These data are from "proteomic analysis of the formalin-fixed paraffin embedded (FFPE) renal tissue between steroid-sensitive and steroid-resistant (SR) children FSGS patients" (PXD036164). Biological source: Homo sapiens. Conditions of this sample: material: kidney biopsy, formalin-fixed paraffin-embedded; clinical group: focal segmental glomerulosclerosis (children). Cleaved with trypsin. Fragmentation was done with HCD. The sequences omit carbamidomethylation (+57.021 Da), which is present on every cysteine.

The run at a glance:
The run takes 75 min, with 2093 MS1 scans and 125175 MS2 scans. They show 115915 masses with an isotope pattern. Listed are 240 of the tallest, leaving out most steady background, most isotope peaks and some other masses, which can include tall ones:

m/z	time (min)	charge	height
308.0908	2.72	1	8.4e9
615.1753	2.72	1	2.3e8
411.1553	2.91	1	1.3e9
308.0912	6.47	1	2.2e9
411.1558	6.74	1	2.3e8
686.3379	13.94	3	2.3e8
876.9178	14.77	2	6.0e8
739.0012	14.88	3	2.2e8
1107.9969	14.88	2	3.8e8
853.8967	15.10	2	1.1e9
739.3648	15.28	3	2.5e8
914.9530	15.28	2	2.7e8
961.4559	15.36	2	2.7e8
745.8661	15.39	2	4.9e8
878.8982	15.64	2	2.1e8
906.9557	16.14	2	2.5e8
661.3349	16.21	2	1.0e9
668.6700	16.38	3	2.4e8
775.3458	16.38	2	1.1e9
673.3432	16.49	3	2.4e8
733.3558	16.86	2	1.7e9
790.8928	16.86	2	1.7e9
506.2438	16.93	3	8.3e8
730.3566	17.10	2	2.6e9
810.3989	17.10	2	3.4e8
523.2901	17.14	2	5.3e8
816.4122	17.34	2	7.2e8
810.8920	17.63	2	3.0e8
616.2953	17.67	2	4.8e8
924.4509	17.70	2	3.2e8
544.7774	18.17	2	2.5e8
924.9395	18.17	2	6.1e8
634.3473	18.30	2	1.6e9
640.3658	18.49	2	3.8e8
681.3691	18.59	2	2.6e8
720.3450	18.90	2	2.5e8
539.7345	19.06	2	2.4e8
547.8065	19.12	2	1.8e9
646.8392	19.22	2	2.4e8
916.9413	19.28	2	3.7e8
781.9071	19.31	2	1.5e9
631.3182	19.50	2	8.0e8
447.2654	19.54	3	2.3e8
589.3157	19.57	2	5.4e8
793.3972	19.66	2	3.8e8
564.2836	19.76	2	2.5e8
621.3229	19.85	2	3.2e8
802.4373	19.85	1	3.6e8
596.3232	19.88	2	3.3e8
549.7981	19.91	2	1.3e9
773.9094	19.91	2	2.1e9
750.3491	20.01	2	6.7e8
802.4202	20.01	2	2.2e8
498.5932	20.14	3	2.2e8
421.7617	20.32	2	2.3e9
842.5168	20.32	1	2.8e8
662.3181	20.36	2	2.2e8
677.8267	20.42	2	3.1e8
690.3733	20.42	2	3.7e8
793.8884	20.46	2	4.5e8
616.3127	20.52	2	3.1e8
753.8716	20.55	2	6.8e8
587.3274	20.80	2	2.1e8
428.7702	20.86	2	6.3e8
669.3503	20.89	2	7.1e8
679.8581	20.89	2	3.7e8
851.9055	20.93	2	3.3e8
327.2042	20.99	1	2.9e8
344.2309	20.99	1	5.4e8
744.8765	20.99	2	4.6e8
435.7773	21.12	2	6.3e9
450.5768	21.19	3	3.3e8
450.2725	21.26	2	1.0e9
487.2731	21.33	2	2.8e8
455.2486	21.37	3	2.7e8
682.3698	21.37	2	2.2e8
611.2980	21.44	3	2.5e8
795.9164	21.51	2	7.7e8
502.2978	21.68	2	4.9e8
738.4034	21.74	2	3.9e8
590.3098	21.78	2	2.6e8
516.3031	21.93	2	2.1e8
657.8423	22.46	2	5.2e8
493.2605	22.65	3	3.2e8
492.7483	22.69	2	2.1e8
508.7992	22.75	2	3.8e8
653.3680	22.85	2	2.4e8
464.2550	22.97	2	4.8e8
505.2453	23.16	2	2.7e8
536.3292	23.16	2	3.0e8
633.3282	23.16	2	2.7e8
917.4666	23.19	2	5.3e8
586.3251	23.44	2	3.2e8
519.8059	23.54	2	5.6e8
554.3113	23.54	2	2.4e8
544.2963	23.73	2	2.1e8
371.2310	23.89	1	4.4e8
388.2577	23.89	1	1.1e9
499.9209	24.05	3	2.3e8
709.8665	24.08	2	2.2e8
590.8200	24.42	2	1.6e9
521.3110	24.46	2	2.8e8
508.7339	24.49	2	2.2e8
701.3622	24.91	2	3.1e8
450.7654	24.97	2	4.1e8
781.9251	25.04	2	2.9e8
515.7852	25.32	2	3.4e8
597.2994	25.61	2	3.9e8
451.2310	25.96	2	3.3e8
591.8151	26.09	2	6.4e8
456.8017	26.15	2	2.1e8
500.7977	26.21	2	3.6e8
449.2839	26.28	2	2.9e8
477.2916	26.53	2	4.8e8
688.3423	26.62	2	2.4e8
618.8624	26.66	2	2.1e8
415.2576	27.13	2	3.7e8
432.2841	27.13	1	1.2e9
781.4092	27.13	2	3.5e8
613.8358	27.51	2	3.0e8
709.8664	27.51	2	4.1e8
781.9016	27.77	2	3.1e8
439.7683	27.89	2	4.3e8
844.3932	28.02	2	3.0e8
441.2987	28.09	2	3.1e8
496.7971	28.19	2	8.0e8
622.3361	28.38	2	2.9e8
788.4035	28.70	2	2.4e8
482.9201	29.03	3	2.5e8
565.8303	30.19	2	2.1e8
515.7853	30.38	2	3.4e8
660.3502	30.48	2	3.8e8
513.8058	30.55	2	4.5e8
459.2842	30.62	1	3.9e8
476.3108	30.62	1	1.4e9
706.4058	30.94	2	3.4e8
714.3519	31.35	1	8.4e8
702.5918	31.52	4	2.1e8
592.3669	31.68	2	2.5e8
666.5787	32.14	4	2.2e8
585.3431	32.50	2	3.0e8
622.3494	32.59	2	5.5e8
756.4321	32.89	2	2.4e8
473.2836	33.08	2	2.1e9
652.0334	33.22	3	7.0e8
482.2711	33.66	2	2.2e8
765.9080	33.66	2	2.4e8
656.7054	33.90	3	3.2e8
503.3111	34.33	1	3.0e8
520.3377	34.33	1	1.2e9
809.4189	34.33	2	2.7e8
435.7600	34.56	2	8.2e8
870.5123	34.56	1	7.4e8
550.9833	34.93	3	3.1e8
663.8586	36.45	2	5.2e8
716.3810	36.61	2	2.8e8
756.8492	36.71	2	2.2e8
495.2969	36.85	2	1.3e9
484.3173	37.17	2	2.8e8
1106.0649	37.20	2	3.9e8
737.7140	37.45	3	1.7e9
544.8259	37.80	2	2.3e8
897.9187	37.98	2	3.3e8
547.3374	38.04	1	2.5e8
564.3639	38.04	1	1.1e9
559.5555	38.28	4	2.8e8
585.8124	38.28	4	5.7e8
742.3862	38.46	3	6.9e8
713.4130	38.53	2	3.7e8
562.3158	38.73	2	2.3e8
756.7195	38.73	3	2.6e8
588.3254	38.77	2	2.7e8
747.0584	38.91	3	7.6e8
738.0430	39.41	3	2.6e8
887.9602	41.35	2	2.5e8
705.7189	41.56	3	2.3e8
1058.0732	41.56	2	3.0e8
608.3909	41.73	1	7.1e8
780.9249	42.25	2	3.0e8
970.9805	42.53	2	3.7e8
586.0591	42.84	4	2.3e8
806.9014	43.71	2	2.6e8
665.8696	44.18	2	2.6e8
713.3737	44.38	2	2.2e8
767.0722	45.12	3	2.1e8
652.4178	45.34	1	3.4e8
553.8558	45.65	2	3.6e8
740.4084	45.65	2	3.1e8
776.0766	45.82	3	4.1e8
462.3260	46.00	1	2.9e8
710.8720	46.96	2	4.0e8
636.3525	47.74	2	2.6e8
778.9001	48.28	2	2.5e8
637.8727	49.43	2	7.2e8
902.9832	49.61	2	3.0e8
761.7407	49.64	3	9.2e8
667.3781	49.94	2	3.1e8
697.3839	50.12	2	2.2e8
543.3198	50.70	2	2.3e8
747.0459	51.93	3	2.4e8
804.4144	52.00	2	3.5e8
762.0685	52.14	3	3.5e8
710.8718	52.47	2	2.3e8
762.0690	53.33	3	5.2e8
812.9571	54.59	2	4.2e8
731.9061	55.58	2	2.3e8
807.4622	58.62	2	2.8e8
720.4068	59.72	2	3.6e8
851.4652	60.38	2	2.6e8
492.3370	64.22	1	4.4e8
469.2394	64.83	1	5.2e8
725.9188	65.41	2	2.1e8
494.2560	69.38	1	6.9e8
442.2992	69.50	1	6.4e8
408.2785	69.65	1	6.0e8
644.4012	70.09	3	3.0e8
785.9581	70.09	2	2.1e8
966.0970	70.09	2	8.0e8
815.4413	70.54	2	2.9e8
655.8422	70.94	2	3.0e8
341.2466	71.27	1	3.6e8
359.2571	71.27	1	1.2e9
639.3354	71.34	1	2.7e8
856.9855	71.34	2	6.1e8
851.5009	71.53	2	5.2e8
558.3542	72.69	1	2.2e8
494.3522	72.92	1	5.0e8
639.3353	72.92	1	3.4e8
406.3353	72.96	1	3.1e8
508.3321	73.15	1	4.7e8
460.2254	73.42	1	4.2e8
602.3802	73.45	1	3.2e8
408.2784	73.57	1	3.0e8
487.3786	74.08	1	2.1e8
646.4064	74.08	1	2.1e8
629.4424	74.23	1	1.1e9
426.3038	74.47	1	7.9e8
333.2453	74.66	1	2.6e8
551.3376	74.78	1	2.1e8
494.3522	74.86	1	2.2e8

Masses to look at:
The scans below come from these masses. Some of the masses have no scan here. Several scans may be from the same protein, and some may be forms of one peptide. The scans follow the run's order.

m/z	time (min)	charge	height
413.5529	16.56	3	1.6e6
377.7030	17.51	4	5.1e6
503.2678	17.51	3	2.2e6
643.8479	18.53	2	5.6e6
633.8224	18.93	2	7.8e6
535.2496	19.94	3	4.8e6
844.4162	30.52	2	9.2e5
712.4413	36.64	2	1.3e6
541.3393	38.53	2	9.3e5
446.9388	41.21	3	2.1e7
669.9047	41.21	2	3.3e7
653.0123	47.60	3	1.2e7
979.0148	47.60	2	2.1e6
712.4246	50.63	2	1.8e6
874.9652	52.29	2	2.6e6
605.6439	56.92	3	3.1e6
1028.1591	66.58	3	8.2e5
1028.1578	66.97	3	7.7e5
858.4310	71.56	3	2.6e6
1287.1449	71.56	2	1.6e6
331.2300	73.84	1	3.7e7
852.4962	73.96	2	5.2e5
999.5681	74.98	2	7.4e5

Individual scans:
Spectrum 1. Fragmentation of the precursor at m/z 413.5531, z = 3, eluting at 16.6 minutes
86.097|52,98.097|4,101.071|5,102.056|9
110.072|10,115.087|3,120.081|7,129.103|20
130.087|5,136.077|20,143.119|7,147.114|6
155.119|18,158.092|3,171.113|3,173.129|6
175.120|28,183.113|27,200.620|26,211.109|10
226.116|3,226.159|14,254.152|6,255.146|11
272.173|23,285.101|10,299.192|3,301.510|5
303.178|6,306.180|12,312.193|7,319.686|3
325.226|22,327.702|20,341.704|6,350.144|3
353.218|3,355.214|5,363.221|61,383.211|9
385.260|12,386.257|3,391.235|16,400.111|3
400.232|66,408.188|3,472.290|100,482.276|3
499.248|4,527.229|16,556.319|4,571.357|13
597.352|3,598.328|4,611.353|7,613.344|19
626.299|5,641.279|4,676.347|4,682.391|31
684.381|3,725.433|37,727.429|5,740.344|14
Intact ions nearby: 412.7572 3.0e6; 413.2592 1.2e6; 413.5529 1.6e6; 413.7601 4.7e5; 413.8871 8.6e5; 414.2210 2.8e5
Marked peaks:
86.097: imm L/I
101.071: imm Q
102.056: imm E
110.072: imm H
158.092: y1-NH3
175.120: y1
200.620: y3²⁺
254.152: int(GVP)
285.101: b2
303.178: y2
350.144: b3-CH4SO
400.232: y3
482.276: y4-NH3
527.229: b4
556.319: y5
613.344: y6
626.299: b5
676.347: b7-CH4SO
740.344: b7
Candidate peptides:
* M[Oxidation]HELVGGVPQR (99%)
From: Protein FAM151A (FAM151A, Q8WW52)

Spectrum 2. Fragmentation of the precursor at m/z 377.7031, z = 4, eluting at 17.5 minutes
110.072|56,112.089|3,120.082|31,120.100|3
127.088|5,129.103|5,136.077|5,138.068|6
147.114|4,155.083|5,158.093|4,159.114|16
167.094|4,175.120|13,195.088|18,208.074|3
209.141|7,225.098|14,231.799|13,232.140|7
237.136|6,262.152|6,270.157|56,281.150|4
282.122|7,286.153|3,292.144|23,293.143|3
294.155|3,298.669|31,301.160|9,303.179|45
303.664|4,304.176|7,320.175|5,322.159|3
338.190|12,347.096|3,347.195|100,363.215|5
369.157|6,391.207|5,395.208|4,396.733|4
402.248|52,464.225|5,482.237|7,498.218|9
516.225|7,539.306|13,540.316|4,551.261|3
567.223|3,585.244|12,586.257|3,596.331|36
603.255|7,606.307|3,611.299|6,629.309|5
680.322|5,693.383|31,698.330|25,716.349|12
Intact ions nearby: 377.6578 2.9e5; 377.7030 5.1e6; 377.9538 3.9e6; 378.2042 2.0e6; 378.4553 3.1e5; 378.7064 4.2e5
Marked peaks:
110.072: imm H
112.089: imm R-NH3
120.082: imm F
127.088: int(PG-CO)
155.083: int(PG)
158.093: y1-NH3
167.094: int(HG-CO)
175.120: y1
195.088: int(HG)
209.141: int(HV-CO)
225.098: int(SH)
231.799: y7³⁺
232.140: y2
237.136: int(HV)
270.157: y5²⁺
282.122: int(SHG)
286.153: y3-NH3
292.144: int(PGH)
298.669: y6²⁺
303.179: y3
320.175: b3-H2O
347.195: y7²⁺
369.157: int(SHGS)
395.208: b4
396.733: y8²⁺
402.248: y4
464.225: b5-H2O
482.237: b5
539.306: y5
596.331: y6
611.299: b6-H2O
629.309: b6
693.383: y7
698.330: b7-H2O
716.349: b7
Candidate peptides:
* ISHGSFSVPGHVAGR (99%)
From: Protein FAM151A (FAM151A, Q8WW52)

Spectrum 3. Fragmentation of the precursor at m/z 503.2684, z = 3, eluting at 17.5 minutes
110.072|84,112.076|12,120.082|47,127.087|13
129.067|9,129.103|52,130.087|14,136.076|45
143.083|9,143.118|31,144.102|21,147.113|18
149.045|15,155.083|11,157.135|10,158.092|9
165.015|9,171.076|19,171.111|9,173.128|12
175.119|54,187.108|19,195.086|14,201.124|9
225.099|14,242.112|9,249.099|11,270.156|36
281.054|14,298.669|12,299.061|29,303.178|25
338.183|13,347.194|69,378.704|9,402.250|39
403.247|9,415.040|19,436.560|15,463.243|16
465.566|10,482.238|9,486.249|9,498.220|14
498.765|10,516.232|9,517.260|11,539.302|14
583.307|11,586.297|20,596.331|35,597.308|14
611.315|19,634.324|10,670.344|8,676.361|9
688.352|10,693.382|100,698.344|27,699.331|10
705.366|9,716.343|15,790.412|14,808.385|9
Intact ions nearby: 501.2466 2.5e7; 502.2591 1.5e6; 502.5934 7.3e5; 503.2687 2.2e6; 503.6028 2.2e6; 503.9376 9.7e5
Same neutral mass as scan 2, in a different charge state and at about the same time. Recurring here: scan 2's y3, y4, y5, y5²⁺, y6, y6²⁺, y7 and y7²⁺.
Marked peaks:
110.072: imm H
120.082: imm F
127.087: int(PG-CO)
129.067: int(AG)
155.083: int(PG)
158.092: y1-NH3
173.128: a2
175.119: y1
187.108: int(SV)
201.124: b2
225.099: int(SH)
270.156: y5²⁺
298.669: y6²⁺
303.178: y3
338.183: b3
347.194: y7²⁺
402.250: y4
436.560: y13³⁺
482.238: b5
539.302: y5
596.331: y6
676.361: y7-NH3
693.382: y7
716.343: b7
Candidate peptides:
* ISHGSFSVPGHVAGR (99%)
From: Protein FAM151A (FAM151A, Q8WW52)

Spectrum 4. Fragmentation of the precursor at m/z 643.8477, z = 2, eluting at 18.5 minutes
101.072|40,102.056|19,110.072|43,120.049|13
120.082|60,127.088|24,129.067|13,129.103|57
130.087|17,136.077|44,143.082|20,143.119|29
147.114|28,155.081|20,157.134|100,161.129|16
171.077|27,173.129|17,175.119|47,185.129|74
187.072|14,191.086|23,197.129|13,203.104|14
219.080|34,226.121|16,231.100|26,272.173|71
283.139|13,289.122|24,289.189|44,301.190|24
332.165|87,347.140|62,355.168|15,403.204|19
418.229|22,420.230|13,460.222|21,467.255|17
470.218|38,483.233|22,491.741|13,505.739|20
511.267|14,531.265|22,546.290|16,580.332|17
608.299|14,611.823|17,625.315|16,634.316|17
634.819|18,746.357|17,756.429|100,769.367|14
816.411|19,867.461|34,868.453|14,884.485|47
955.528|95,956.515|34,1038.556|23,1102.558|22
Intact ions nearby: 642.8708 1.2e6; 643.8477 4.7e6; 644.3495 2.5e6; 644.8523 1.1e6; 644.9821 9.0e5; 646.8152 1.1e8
Marked peaks:
101.072: imm Q
129.103: y1-H2O
130.087: y1-NH3
147.114: y1
157.134: a2
185.129: b2
332.165: b3
347.140: int(M[Oxidation]AQ)
403.204: b4
418.229: y3
460.222: int(IM[Oxidation]AQ)
531.265: b5
546.290: y4
756.429: y6
867.461: y7-NH3
884.485: y7
955.528: y8
1038.556: y9-CH4SO
1102.558: y9
Candidate peptides:
* AIM[Oxidation]AQLPQE[Methyl]QK (40%)
* AIM[Oxidation]AQLPQEQK[Methyl] (20%)
* anything else (40%)
The site of the modification is ambiguous.
From: Catenin alpha-1 (CTNNA1, P35221), if the peptide is right

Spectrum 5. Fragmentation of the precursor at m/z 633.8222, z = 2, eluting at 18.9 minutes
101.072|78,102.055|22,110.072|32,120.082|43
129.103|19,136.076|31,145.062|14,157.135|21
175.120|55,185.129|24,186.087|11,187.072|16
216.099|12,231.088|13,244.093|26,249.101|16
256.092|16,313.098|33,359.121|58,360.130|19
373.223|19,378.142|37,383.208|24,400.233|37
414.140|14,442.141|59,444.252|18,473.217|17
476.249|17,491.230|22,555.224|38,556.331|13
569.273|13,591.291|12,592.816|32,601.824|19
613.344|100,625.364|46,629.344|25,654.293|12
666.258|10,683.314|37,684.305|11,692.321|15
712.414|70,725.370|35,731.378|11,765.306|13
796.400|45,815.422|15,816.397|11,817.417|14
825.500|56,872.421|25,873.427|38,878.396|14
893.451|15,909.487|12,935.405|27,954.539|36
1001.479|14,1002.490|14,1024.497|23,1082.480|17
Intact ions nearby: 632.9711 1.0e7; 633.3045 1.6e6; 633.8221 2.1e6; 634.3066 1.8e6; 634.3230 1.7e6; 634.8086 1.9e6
Against scan 1, this peptide measures about 27.99 Da heavier. The peaks in common include that scan's y1, y3 and y6. Shifted by that mass: scan 1's b2 to 313.098, b4 to 555.224, b5 to 654.293.
Marked peaks:
101.072: imm Q
102.055: imm E
110.072: imm H
175.120: y1
249.101: b2-CH4SO
313.098: b2
378.142: b3-CH4SO
383.208: y3-NH3
400.233: y3
442.141: b3
491.230: b4-CH4SO
555.224: b4
601.824: p-CH4SO²⁺
613.344: y6
654.293: b5
712.414: y7
825.500: y8
954.539: y9
Candidate peptides:
* [Formyl]-M[Oxidation]HELVGGVPQR (90%)
From: Protein FAM151A (FAM151A, Q8WW52)

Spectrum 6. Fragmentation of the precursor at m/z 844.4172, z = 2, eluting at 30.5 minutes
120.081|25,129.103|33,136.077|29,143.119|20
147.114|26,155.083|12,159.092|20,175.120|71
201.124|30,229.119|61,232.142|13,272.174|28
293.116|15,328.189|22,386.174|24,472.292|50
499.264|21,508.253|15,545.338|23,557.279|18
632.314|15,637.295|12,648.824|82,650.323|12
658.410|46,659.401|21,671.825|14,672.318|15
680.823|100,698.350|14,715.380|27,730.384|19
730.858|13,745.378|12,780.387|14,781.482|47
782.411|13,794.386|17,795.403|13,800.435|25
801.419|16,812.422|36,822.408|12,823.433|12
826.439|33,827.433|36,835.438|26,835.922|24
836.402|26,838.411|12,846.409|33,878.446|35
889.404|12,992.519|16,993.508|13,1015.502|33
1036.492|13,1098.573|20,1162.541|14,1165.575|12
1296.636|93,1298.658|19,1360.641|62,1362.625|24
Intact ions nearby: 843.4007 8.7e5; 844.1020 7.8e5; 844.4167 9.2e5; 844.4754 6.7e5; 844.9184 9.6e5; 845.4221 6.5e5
Marked peaks:
136.077: imm Y
175.120: y1
201.124: a2
229.119: b2
272.174: y2
328.189: b3
472.292: y4
508.253: y8²⁺
648.824: y11-CH4SO²⁺
671.825: y11-H2O²⁺
672.318: y11-NH3²⁺
680.823: y11²⁺
698.350: y6-NH3
715.380: y6
812.422: p-CH4SO²⁺
878.446: y7
1015.502: y8
1162.541: y9
1296.636: y11-CH4SO
1360.641: y11
Candidate peptides:
* [Formyl]-SIVPTM[Oxidation]HYQDSLPR (85%)
* anything else (15%)
From: Carnitine O-palmitoyltransferase 2, mitochondrial (CPT2, P23786)

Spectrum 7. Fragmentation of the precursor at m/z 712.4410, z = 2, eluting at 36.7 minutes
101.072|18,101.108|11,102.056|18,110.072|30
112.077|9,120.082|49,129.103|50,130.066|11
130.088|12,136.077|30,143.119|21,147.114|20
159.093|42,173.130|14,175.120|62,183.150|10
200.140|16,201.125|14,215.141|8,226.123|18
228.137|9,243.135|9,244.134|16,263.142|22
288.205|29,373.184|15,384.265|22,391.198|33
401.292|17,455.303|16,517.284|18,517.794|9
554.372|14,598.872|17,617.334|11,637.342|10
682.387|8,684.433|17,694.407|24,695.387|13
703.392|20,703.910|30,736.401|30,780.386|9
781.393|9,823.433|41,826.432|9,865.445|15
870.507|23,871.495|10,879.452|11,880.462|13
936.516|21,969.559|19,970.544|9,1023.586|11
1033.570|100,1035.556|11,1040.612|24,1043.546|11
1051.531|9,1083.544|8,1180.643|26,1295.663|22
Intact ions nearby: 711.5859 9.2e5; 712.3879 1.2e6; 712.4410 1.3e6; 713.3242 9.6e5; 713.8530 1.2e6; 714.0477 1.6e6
Marked peaks:
175.120: y1
200.140: a2
228.137: b2
288.205: y2
384.265: b3
401.292: y3
455.303: b4
554.372: b5
598.872: y11²⁺
703.910: p-NH3²⁺
870.507: y8
969.559: y9
1023.586: b10
1040.612: y10
Candidate peptides:
* NIK[Dimethyl]AVGPSLDLLR (90%)
From: Protein FAM151A (FAM151A, Q8WW52)

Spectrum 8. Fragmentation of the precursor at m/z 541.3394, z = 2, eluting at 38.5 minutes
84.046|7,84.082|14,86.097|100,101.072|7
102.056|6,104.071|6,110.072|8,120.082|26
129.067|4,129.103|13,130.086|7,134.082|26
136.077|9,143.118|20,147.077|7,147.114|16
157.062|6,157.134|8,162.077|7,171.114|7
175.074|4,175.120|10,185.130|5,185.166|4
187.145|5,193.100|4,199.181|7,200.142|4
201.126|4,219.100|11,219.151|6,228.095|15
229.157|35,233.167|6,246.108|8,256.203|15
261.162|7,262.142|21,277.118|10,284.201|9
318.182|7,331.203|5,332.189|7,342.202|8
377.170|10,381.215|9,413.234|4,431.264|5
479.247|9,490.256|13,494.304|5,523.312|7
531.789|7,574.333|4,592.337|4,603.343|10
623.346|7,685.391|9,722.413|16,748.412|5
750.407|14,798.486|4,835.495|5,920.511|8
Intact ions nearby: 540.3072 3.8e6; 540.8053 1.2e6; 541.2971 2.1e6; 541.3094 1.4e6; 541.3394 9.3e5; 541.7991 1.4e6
Marked peaks: no assignments
Candidate peptides: unidentified

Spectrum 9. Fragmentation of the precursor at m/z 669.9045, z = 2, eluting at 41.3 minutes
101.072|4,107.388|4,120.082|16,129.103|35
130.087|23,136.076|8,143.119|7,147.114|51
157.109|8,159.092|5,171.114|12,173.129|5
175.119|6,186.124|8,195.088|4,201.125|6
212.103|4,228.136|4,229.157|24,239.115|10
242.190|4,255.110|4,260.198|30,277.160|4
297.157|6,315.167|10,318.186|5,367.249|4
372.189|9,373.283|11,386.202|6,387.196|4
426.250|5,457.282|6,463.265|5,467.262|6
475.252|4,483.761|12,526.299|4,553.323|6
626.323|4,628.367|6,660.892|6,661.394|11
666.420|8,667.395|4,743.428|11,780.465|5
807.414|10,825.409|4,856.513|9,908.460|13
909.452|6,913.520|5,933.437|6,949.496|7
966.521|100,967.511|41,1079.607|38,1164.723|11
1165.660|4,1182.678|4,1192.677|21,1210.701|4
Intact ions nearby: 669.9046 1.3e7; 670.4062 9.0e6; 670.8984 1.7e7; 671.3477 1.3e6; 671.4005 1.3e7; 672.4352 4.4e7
Marked peaks:
129.103: y1-H2O
130.087: y1-NH3
147.114: y1
159.092: imm W
260.198: y2
367.249: b3
373.283: y3
426.250: b7²⁺
475.252: b8-NH3²⁺
483.761: b8²⁺
553.323: b4
660.892: p-H2O²⁺
661.394: p-NH3²⁺
666.420: b5
780.465: b6
949.496: b8-NH3
966.521: b8
1079.607: b9
1165.660: y10-NH3
1182.678: y10
1192.677: b10
Candidate peptides:
* RPIWINADILK (99%)
From: Protein FAM151A (FAM151A, Q8WW52)
Probably co-isolated: LGGSAVISLEGKPL (2+, m/z 670.90): b2 171.114, b3 228.136, y2 229.157, b4 315.167, b5 386.202, y8 856.513

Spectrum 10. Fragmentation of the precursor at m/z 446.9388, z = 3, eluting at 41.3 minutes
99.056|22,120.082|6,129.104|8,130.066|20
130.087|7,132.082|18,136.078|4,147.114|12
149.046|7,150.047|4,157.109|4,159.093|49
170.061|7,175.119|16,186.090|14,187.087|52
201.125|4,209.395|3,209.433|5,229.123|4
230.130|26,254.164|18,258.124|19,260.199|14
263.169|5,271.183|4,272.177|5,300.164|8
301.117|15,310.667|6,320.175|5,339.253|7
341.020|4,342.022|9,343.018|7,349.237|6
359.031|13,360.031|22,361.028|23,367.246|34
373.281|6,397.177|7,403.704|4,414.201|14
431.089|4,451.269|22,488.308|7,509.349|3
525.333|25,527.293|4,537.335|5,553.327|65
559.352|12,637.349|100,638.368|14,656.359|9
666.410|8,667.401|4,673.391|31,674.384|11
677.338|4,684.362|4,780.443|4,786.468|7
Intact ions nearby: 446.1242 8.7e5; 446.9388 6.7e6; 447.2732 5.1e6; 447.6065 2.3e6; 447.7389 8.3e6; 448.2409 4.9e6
The same neutral mass as scan 9, at another charge and at about the same time. Shared peaks include scan 9's b3, b4, b5, y1, y2 and y3.
Marked peaks:
129.104: y1-H2O
130.087: y1-NH3
147.114: y1
159.093: imm W
175.119: b3-H2O²⁺
254.164: b2
260.199: y2
301.117: int(NAD)
339.253: a3
349.237: b3-H2O
367.246: b3
373.281: y3
414.201: int(INAD)
488.308: y4
525.333: a4
553.327: b4
559.352: y5
656.359: y6-NH3
666.410: b5
673.391: y6
780.443: b6
786.468: y7
Candidate peptides:
* RPIWINADILK (99%)
From: Protein FAM151A (FAM151A, Q8WW52)

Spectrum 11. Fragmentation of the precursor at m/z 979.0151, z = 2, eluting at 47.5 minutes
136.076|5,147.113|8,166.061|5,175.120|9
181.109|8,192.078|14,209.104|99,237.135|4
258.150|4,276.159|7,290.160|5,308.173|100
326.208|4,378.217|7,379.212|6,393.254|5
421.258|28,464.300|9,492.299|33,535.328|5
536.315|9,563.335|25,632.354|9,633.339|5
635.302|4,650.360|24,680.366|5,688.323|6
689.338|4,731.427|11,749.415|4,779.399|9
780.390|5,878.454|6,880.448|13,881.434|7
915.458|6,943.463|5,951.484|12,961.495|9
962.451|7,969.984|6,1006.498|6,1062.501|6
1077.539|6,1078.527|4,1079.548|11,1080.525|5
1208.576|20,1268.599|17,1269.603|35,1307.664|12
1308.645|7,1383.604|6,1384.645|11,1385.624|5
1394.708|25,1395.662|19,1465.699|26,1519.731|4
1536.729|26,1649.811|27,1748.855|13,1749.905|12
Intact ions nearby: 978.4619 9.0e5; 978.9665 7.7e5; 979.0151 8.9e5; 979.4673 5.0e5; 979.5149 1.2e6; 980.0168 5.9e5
Marked peaks:
147.113: y1
181.109: a2
209.104: b2
237.135: int(HV)
258.150: y2-H2O
276.159: y2
290.160: b3-H2O
308.173: b3
421.258: b4
464.300: a5
492.299: b5
536.315: y4
563.335: b6
632.354: b7-H2O
650.360: b7
689.338: y12-NH3²⁺
731.427: b8-H2O
779.399: y6
880.448: y7
951.484: y8
969.984: p-H2O²⁺
1062.501: y9-NH3
1079.548: y9
1208.576: y10
1307.664: b13
1394.708: y12
1465.699: y13
1519.731: y14-NH3
1536.729: y14
1649.811: y15
Candidate peptides:
* AHVLAASVEQATENFLEK (99%)
From: Catenin alpha-1 (CTNNA1, P35221)

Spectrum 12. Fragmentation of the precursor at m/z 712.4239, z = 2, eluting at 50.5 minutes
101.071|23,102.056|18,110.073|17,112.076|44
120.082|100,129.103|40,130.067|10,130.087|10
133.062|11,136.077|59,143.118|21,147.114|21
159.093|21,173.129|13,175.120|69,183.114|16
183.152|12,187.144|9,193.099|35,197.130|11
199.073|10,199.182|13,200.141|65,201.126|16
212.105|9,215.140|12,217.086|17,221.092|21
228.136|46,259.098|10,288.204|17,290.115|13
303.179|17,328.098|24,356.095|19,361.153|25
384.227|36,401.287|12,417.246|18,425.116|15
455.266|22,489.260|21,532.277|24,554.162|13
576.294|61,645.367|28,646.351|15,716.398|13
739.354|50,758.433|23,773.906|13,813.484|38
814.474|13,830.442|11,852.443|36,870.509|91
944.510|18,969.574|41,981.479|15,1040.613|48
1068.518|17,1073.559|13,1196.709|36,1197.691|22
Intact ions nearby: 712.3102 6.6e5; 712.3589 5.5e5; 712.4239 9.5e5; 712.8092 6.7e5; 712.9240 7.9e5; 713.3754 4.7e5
Same precursor as scan 7, but 14 min later. A modification may sit on another residue here, which would move the fragments between the two sites. Recurring here: that scan's b2, y1, y2, y3, y8, y9 and y10.
Marked peaks:
175.120: y1
200.141: a2
228.136: b2
288.204: y2
384.227: b3
401.287: y3
455.266: b4
813.484: y7
870.509: y8
969.574: y9
1040.613: y10
1196.709: y11
Candidate peptides:
* NIK[Formyl]AVGPSLDLLR (90%)
From: Protein FAM151A (FAM151A, Q8WW52)

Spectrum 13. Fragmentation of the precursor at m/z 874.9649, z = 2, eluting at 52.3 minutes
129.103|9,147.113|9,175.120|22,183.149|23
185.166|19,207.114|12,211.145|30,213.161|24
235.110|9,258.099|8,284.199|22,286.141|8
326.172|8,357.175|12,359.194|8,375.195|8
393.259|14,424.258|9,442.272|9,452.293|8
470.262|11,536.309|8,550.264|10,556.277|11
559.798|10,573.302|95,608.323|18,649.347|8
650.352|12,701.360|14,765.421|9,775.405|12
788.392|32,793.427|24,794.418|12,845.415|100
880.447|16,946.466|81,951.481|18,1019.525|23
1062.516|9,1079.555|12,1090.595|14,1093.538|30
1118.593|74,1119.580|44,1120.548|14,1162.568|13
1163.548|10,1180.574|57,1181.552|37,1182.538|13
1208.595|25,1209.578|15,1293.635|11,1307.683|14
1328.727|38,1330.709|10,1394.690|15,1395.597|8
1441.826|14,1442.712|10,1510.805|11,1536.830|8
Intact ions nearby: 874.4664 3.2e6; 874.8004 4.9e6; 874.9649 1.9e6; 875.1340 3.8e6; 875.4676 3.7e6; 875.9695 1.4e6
Relative to scan 11, the neutral mass is about 208.10 Da lighter. Shared peaks include scan 11's y1, y4, y7, y8, y9, y10 and y12. Moved by the same mass: scan 11's b4 to 213.161 (b2 here), b5 to 284.199 (b3 here).
Marked peaks:
129.103: y1-H2O
147.113: y1
185.166: a2
213.161: b2
284.199: b3
424.258: b5-H2O
442.272: b5
536.309: y4
650.352: y5
880.447: y7
951.481: y8
1062.516: y9-NH3
1079.555: y9
1208.595: y10
1394.690: y12
Candidate peptides:
* VLAASVEQATENFLEK (99%)
From: Catenin alpha-1 (CTNNA1, P35221)

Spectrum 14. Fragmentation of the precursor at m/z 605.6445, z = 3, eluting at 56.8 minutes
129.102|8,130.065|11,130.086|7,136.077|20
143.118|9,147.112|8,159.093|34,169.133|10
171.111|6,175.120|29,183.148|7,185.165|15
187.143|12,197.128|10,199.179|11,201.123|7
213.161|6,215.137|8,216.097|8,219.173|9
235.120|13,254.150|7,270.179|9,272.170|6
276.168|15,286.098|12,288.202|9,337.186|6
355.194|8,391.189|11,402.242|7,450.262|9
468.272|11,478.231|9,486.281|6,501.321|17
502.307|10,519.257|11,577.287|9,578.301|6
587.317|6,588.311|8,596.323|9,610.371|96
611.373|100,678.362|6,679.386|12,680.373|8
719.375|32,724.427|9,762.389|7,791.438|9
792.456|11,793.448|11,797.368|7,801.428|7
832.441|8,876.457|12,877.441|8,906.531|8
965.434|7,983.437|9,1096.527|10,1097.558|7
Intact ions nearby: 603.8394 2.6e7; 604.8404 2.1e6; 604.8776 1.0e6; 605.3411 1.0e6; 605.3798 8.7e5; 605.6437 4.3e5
Marked peaks:
159.093: imm W
175.120: y1
391.189: y3
519.257: y4
719.375: y6
797.368: b7
832.441: y7
965.434: b8-H2O
983.437: b8
1096.527: b9
Candidate peptides:
* AAWPHFSWLLSQSER (90%)
From: Protein FAM151A (FAM151A, Q8WW52)

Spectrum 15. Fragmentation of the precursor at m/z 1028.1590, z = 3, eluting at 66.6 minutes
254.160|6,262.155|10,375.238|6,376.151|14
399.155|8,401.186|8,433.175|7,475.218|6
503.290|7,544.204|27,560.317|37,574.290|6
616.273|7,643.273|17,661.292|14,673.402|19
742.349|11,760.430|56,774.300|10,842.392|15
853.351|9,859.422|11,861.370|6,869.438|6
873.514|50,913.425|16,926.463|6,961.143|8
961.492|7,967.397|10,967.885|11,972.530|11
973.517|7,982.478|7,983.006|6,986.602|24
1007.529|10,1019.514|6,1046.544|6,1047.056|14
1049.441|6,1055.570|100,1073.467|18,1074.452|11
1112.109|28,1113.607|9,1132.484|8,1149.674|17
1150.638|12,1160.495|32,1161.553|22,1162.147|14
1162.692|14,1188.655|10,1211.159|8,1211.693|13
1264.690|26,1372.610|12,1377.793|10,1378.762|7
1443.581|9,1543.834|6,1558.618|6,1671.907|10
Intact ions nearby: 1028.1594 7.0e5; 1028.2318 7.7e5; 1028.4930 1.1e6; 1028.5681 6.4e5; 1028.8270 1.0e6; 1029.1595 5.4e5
Marked peaks:
254.160: b2
262.155: y2
375.238: y3
399.155: int(PDAD)
503.290: y4
560.317: y5
673.402: y6
760.430: y7
842.392: b7
853.351: b15²⁺
873.514: y8
913.425: b8
967.397: b17²⁺
986.602: y9
1073.467: b9
1149.674: y10
1160.495: b10
1264.690: y11
1377.793: y12
1443.581: b13
1558.618: b14
Candidate peptides:
* RPGCELEACSPDADM[Oxidation]LDYLLSLGQISR (99%)
From: Protein FAM151A (FAM151A, Q8WW52)

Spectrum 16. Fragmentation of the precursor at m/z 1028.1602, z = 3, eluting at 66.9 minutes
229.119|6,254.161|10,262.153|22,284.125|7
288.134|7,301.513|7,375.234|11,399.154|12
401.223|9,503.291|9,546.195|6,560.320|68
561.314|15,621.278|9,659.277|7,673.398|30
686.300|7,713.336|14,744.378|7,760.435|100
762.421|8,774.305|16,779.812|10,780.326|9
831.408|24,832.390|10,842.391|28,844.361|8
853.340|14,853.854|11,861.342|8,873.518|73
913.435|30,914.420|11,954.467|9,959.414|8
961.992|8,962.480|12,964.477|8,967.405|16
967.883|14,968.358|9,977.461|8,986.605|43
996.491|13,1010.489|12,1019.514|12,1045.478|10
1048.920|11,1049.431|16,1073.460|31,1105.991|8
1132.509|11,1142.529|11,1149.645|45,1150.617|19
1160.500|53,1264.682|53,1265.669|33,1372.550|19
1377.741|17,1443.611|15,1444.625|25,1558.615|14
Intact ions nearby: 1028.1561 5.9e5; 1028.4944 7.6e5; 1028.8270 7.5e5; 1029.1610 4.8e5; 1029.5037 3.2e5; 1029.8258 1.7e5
Same precursor as scan 15 and at about the same time. Recurring here: scan 15's y3, y4, y5, y6, y7, y8, y9 and y11.
Marked peaks:
229.119: int(LD)
254.161: b2
262.153: y2
284.125: int(PDA)
375.234: y3
399.154: int(PDAD)
503.291: y4
560.320: y5
659.277: int(PDADM[Oxidation]L)
673.398: y6
713.336: b6
760.435: y7
779.812: b14²⁺
842.391: b7
853.340: b15²⁺
873.518: y8
913.435: b8
961.992: y17²⁺
967.405: b17²⁺
986.605: y9
996.491: y18-H2O²⁺
1048.920: b18²⁺
1073.460: b9
1149.645: y10
1160.500: b10
1264.682: y11
1372.550: b12
1443.611: b13
1444.625: b13 iso1
1558.615: b14
Candidate peptides:
* RPGCELEACSPDADM[Oxidation]LDYLLSLGQISR (99%)
From: Protein FAM151A (FAM151A, Q8WW52)

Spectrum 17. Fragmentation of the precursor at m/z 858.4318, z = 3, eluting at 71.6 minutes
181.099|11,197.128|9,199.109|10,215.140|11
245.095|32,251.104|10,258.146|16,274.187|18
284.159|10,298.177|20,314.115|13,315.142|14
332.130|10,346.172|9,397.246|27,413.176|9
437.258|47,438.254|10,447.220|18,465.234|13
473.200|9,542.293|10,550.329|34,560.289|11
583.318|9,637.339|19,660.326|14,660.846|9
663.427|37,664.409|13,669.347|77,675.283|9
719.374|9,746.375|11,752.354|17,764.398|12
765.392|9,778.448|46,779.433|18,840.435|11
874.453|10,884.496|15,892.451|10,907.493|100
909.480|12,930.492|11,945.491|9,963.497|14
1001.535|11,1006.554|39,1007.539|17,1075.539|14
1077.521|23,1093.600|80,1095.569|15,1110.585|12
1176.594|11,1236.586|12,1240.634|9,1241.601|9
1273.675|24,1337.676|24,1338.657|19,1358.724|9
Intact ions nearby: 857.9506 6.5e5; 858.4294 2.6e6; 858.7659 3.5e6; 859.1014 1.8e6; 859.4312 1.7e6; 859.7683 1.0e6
Marked peaks:
197.128: int(LT-H2O)
215.140: int(LT)
245.095: int(PM[Oxidation])
251.104: b2
274.187: y2
314.115: int(PM[Oxidation]S-H2O)
332.130: int(PM[Oxidation]S)
346.172: b3-H2O
437.258: y3
447.220: b4-H2O
465.234: b4
550.329: y4
660.326: y11-H2O²⁺
663.427: y5
669.347: y11²⁺
746.375: b6-H2O
764.398: b6
778.448: y6
874.453: b7-H2O
892.451: b7
907.493: y7
945.491: b8-H2O
963.497: b8
1006.554: y8
1093.600: y9
1236.586: b11
1240.634: y10
1273.675: y11-CH4SO
1337.676: y11
Candidate peptides:
* YSLTLWQAASDPM[Oxidation]SVEDLLYVR (99%)
From: Protein FAM151A (FAM151A, Q8WW52)

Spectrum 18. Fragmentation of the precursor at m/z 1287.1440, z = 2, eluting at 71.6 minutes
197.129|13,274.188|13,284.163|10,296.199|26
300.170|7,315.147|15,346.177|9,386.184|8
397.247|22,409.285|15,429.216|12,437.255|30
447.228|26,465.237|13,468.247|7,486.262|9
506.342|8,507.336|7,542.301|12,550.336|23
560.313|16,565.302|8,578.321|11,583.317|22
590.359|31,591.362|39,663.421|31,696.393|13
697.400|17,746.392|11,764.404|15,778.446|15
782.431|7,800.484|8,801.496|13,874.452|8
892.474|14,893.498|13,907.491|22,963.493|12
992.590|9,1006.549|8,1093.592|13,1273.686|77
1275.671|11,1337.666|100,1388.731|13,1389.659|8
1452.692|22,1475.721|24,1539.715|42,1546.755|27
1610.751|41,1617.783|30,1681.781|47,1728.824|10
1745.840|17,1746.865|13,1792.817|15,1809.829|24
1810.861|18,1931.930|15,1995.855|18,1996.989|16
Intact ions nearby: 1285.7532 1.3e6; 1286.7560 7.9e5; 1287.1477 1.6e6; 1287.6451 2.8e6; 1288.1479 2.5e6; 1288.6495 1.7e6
The same neutral mass as scan 17, at another charge and at about the same time. The peaks in common include scan 17's y3, y4, y5, y6, y7, y8, y9 and y11.
Marked peaks:
274.188: y2
300.170: int(LW)
315.147: int(WQ)
346.177: b3-H2O
386.184: int(WQA)
437.255: y3
447.228: b4-H2O
465.237: b4
550.336: y4
560.313: b5-H2O
578.321: b5
663.421: y5
746.392: b6-H2O
764.404: b6
778.446: y6
874.452: b7-H2O
892.474: b7
907.491: y7
963.493: b8
1006.549: y8
1093.592: y9
1273.686: y11-CH4SO
1337.666: y11
1452.692: y12
1539.715: y13
1610.751: y14
1681.781: y15
1792.817: y16-NH3
Candidate peptides:
* YSLTLWQAASDPM[Oxidation]SVEDLLYVR (99%)
From: Protein FAM151A (FAM151A, Q8WW52)

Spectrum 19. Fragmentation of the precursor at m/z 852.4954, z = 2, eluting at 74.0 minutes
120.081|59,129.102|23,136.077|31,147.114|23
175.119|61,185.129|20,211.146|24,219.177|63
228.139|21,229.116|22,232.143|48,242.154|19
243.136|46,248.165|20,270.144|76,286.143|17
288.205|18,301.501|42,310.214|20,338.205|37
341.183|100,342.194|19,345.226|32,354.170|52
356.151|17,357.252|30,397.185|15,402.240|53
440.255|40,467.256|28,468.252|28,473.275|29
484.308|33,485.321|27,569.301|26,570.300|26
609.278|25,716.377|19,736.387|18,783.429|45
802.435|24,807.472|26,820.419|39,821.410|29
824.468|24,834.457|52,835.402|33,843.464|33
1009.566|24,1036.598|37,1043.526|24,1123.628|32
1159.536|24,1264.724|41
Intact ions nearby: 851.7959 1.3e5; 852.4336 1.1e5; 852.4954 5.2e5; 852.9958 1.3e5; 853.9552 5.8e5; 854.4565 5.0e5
Marked peaks:
129.102: y1-H2O
147.114: y1
242.154: a2
248.165: y2
270.144: b2
341.183: b3
402.240: y4
440.255: b4
473.275: y5
569.301: b5
824.468: y8
1036.598: y10
1264.724: y12
Candidate peptides:
* [Formyl]-LQAVEVVITHLAPGTK (90%)
From: Calcium-regulated heat-stable protein 1 (CARHSP1, Q9Y2V2)

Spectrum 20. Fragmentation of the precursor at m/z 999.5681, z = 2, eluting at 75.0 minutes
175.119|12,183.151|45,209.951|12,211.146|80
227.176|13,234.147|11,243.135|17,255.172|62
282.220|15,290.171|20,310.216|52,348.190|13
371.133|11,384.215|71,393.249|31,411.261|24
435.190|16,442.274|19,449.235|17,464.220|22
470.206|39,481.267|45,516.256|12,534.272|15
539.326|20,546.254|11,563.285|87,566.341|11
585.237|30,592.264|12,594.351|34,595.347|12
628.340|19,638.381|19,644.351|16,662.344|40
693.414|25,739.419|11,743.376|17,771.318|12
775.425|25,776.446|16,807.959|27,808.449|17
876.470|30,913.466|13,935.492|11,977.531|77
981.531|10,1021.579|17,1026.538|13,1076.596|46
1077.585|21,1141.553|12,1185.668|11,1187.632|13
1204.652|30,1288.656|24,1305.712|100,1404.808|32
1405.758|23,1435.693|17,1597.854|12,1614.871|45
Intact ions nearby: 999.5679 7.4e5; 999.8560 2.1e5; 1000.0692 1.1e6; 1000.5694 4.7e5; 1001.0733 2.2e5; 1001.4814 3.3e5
Marked peaks:
183.151: int(PL-CO)
211.146: int(PL)
227.176: a2
234.147: y2
243.135: int(LE)
255.172: b2
310.216: int(PLV)
348.190: y3
384.215: b3
411.261: int(PLVT)
449.235: y4
481.267: b4
546.254: y5-NH3
563.285: y5
594.351: b5
644.351: y12-H2O²⁺
662.344: y6
693.414: b6
775.425: y7
776.446: b7-H2O
807.959: y15²⁺
876.470: y8
977.531: y9
1021.579: b9
1076.596: y10
1187.632: y11-NH3
1204.652: y11
1288.656: y12-NH3
1305.712: y12
1597.854: y15-NH3
Candidate peptides:
* [Formyl]-LLEPLVTQVTTLVNTNSK (90%)
From: Catenin alpha-1 (CTNNA1, P35221)

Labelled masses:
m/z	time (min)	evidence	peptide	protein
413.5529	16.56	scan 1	M[Oxidation]HELVGGVPQR	FAM151A
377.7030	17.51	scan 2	ISHGSFSVPGHVAGR	FAM151A
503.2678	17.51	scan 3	ISHGSFSVPGHVAGR	FAM151A
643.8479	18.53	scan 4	AIM[Oxidation]AQLPQE[Methyl]QK (only a guess)	CTNNA1, if the peptide is right
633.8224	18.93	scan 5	[Formyl]-M[Oxidation]HELVGGVPQR	FAM151A
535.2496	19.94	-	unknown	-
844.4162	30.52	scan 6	[Formyl]-SIVPTM[Oxidation]HYQDSLPR	CPT2
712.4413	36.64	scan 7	NIK[Dimethyl]AVGPSLDLLR	FAM151A
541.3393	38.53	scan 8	unknown	-
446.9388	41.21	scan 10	RPIWINADILK	FAM151A
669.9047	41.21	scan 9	RPIWINADILK	FAM151A
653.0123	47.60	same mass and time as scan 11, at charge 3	AHVLAASVEQATENFLEK	CTNNA1
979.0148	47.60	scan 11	AHVLAASVEQATENFLEK	CTNNA1
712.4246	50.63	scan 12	NIK[Formyl]AVGPSLDLLR	FAM151A
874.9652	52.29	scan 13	VLAASVEQATENFLEK	CTNNA1
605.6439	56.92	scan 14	AAWPHFSWLLSQSER	FAM151A
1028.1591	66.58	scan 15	RPGCELEACSPDADM[Oxidation]LDYLLSLGQISR	FAM151A
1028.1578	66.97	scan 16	RPGCELEACSPDADM[Oxidation]LDYLLSLGQISR	FAM151A
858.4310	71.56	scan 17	YSLTLWQAASDPM[Oxidation]SVEDLLYVR	FAM151A
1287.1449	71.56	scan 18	YSLTLWQAASDPM[Oxidation]SVEDLLYVR	FAM151A
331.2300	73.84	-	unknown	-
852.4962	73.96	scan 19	[Formyl]-LQAVEVVITHLAPGTK	CARHSP1
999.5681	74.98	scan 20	[Formyl]-LLEPLVTQVTTLVNTNSK	CTNNA1

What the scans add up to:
- Scans 1, 2, 3, 5, 7, 9, 10, 12, 14, 15, 16, 17 and 18: 7 peptides of Protein FAM151A (FAM151A, Q8WW52). These scans cover residues 38-64, 146-158, 168-178, 231-241, 253-289 and 447-461 of its 585 residues.
- Scans 11, 13 and 20: 3 peptides of Catenin alpha-1 (CTNNA1, P35221). These scans cover residues 28-45 and 58-75 of its 906 residues. Scan 4 may belong here too.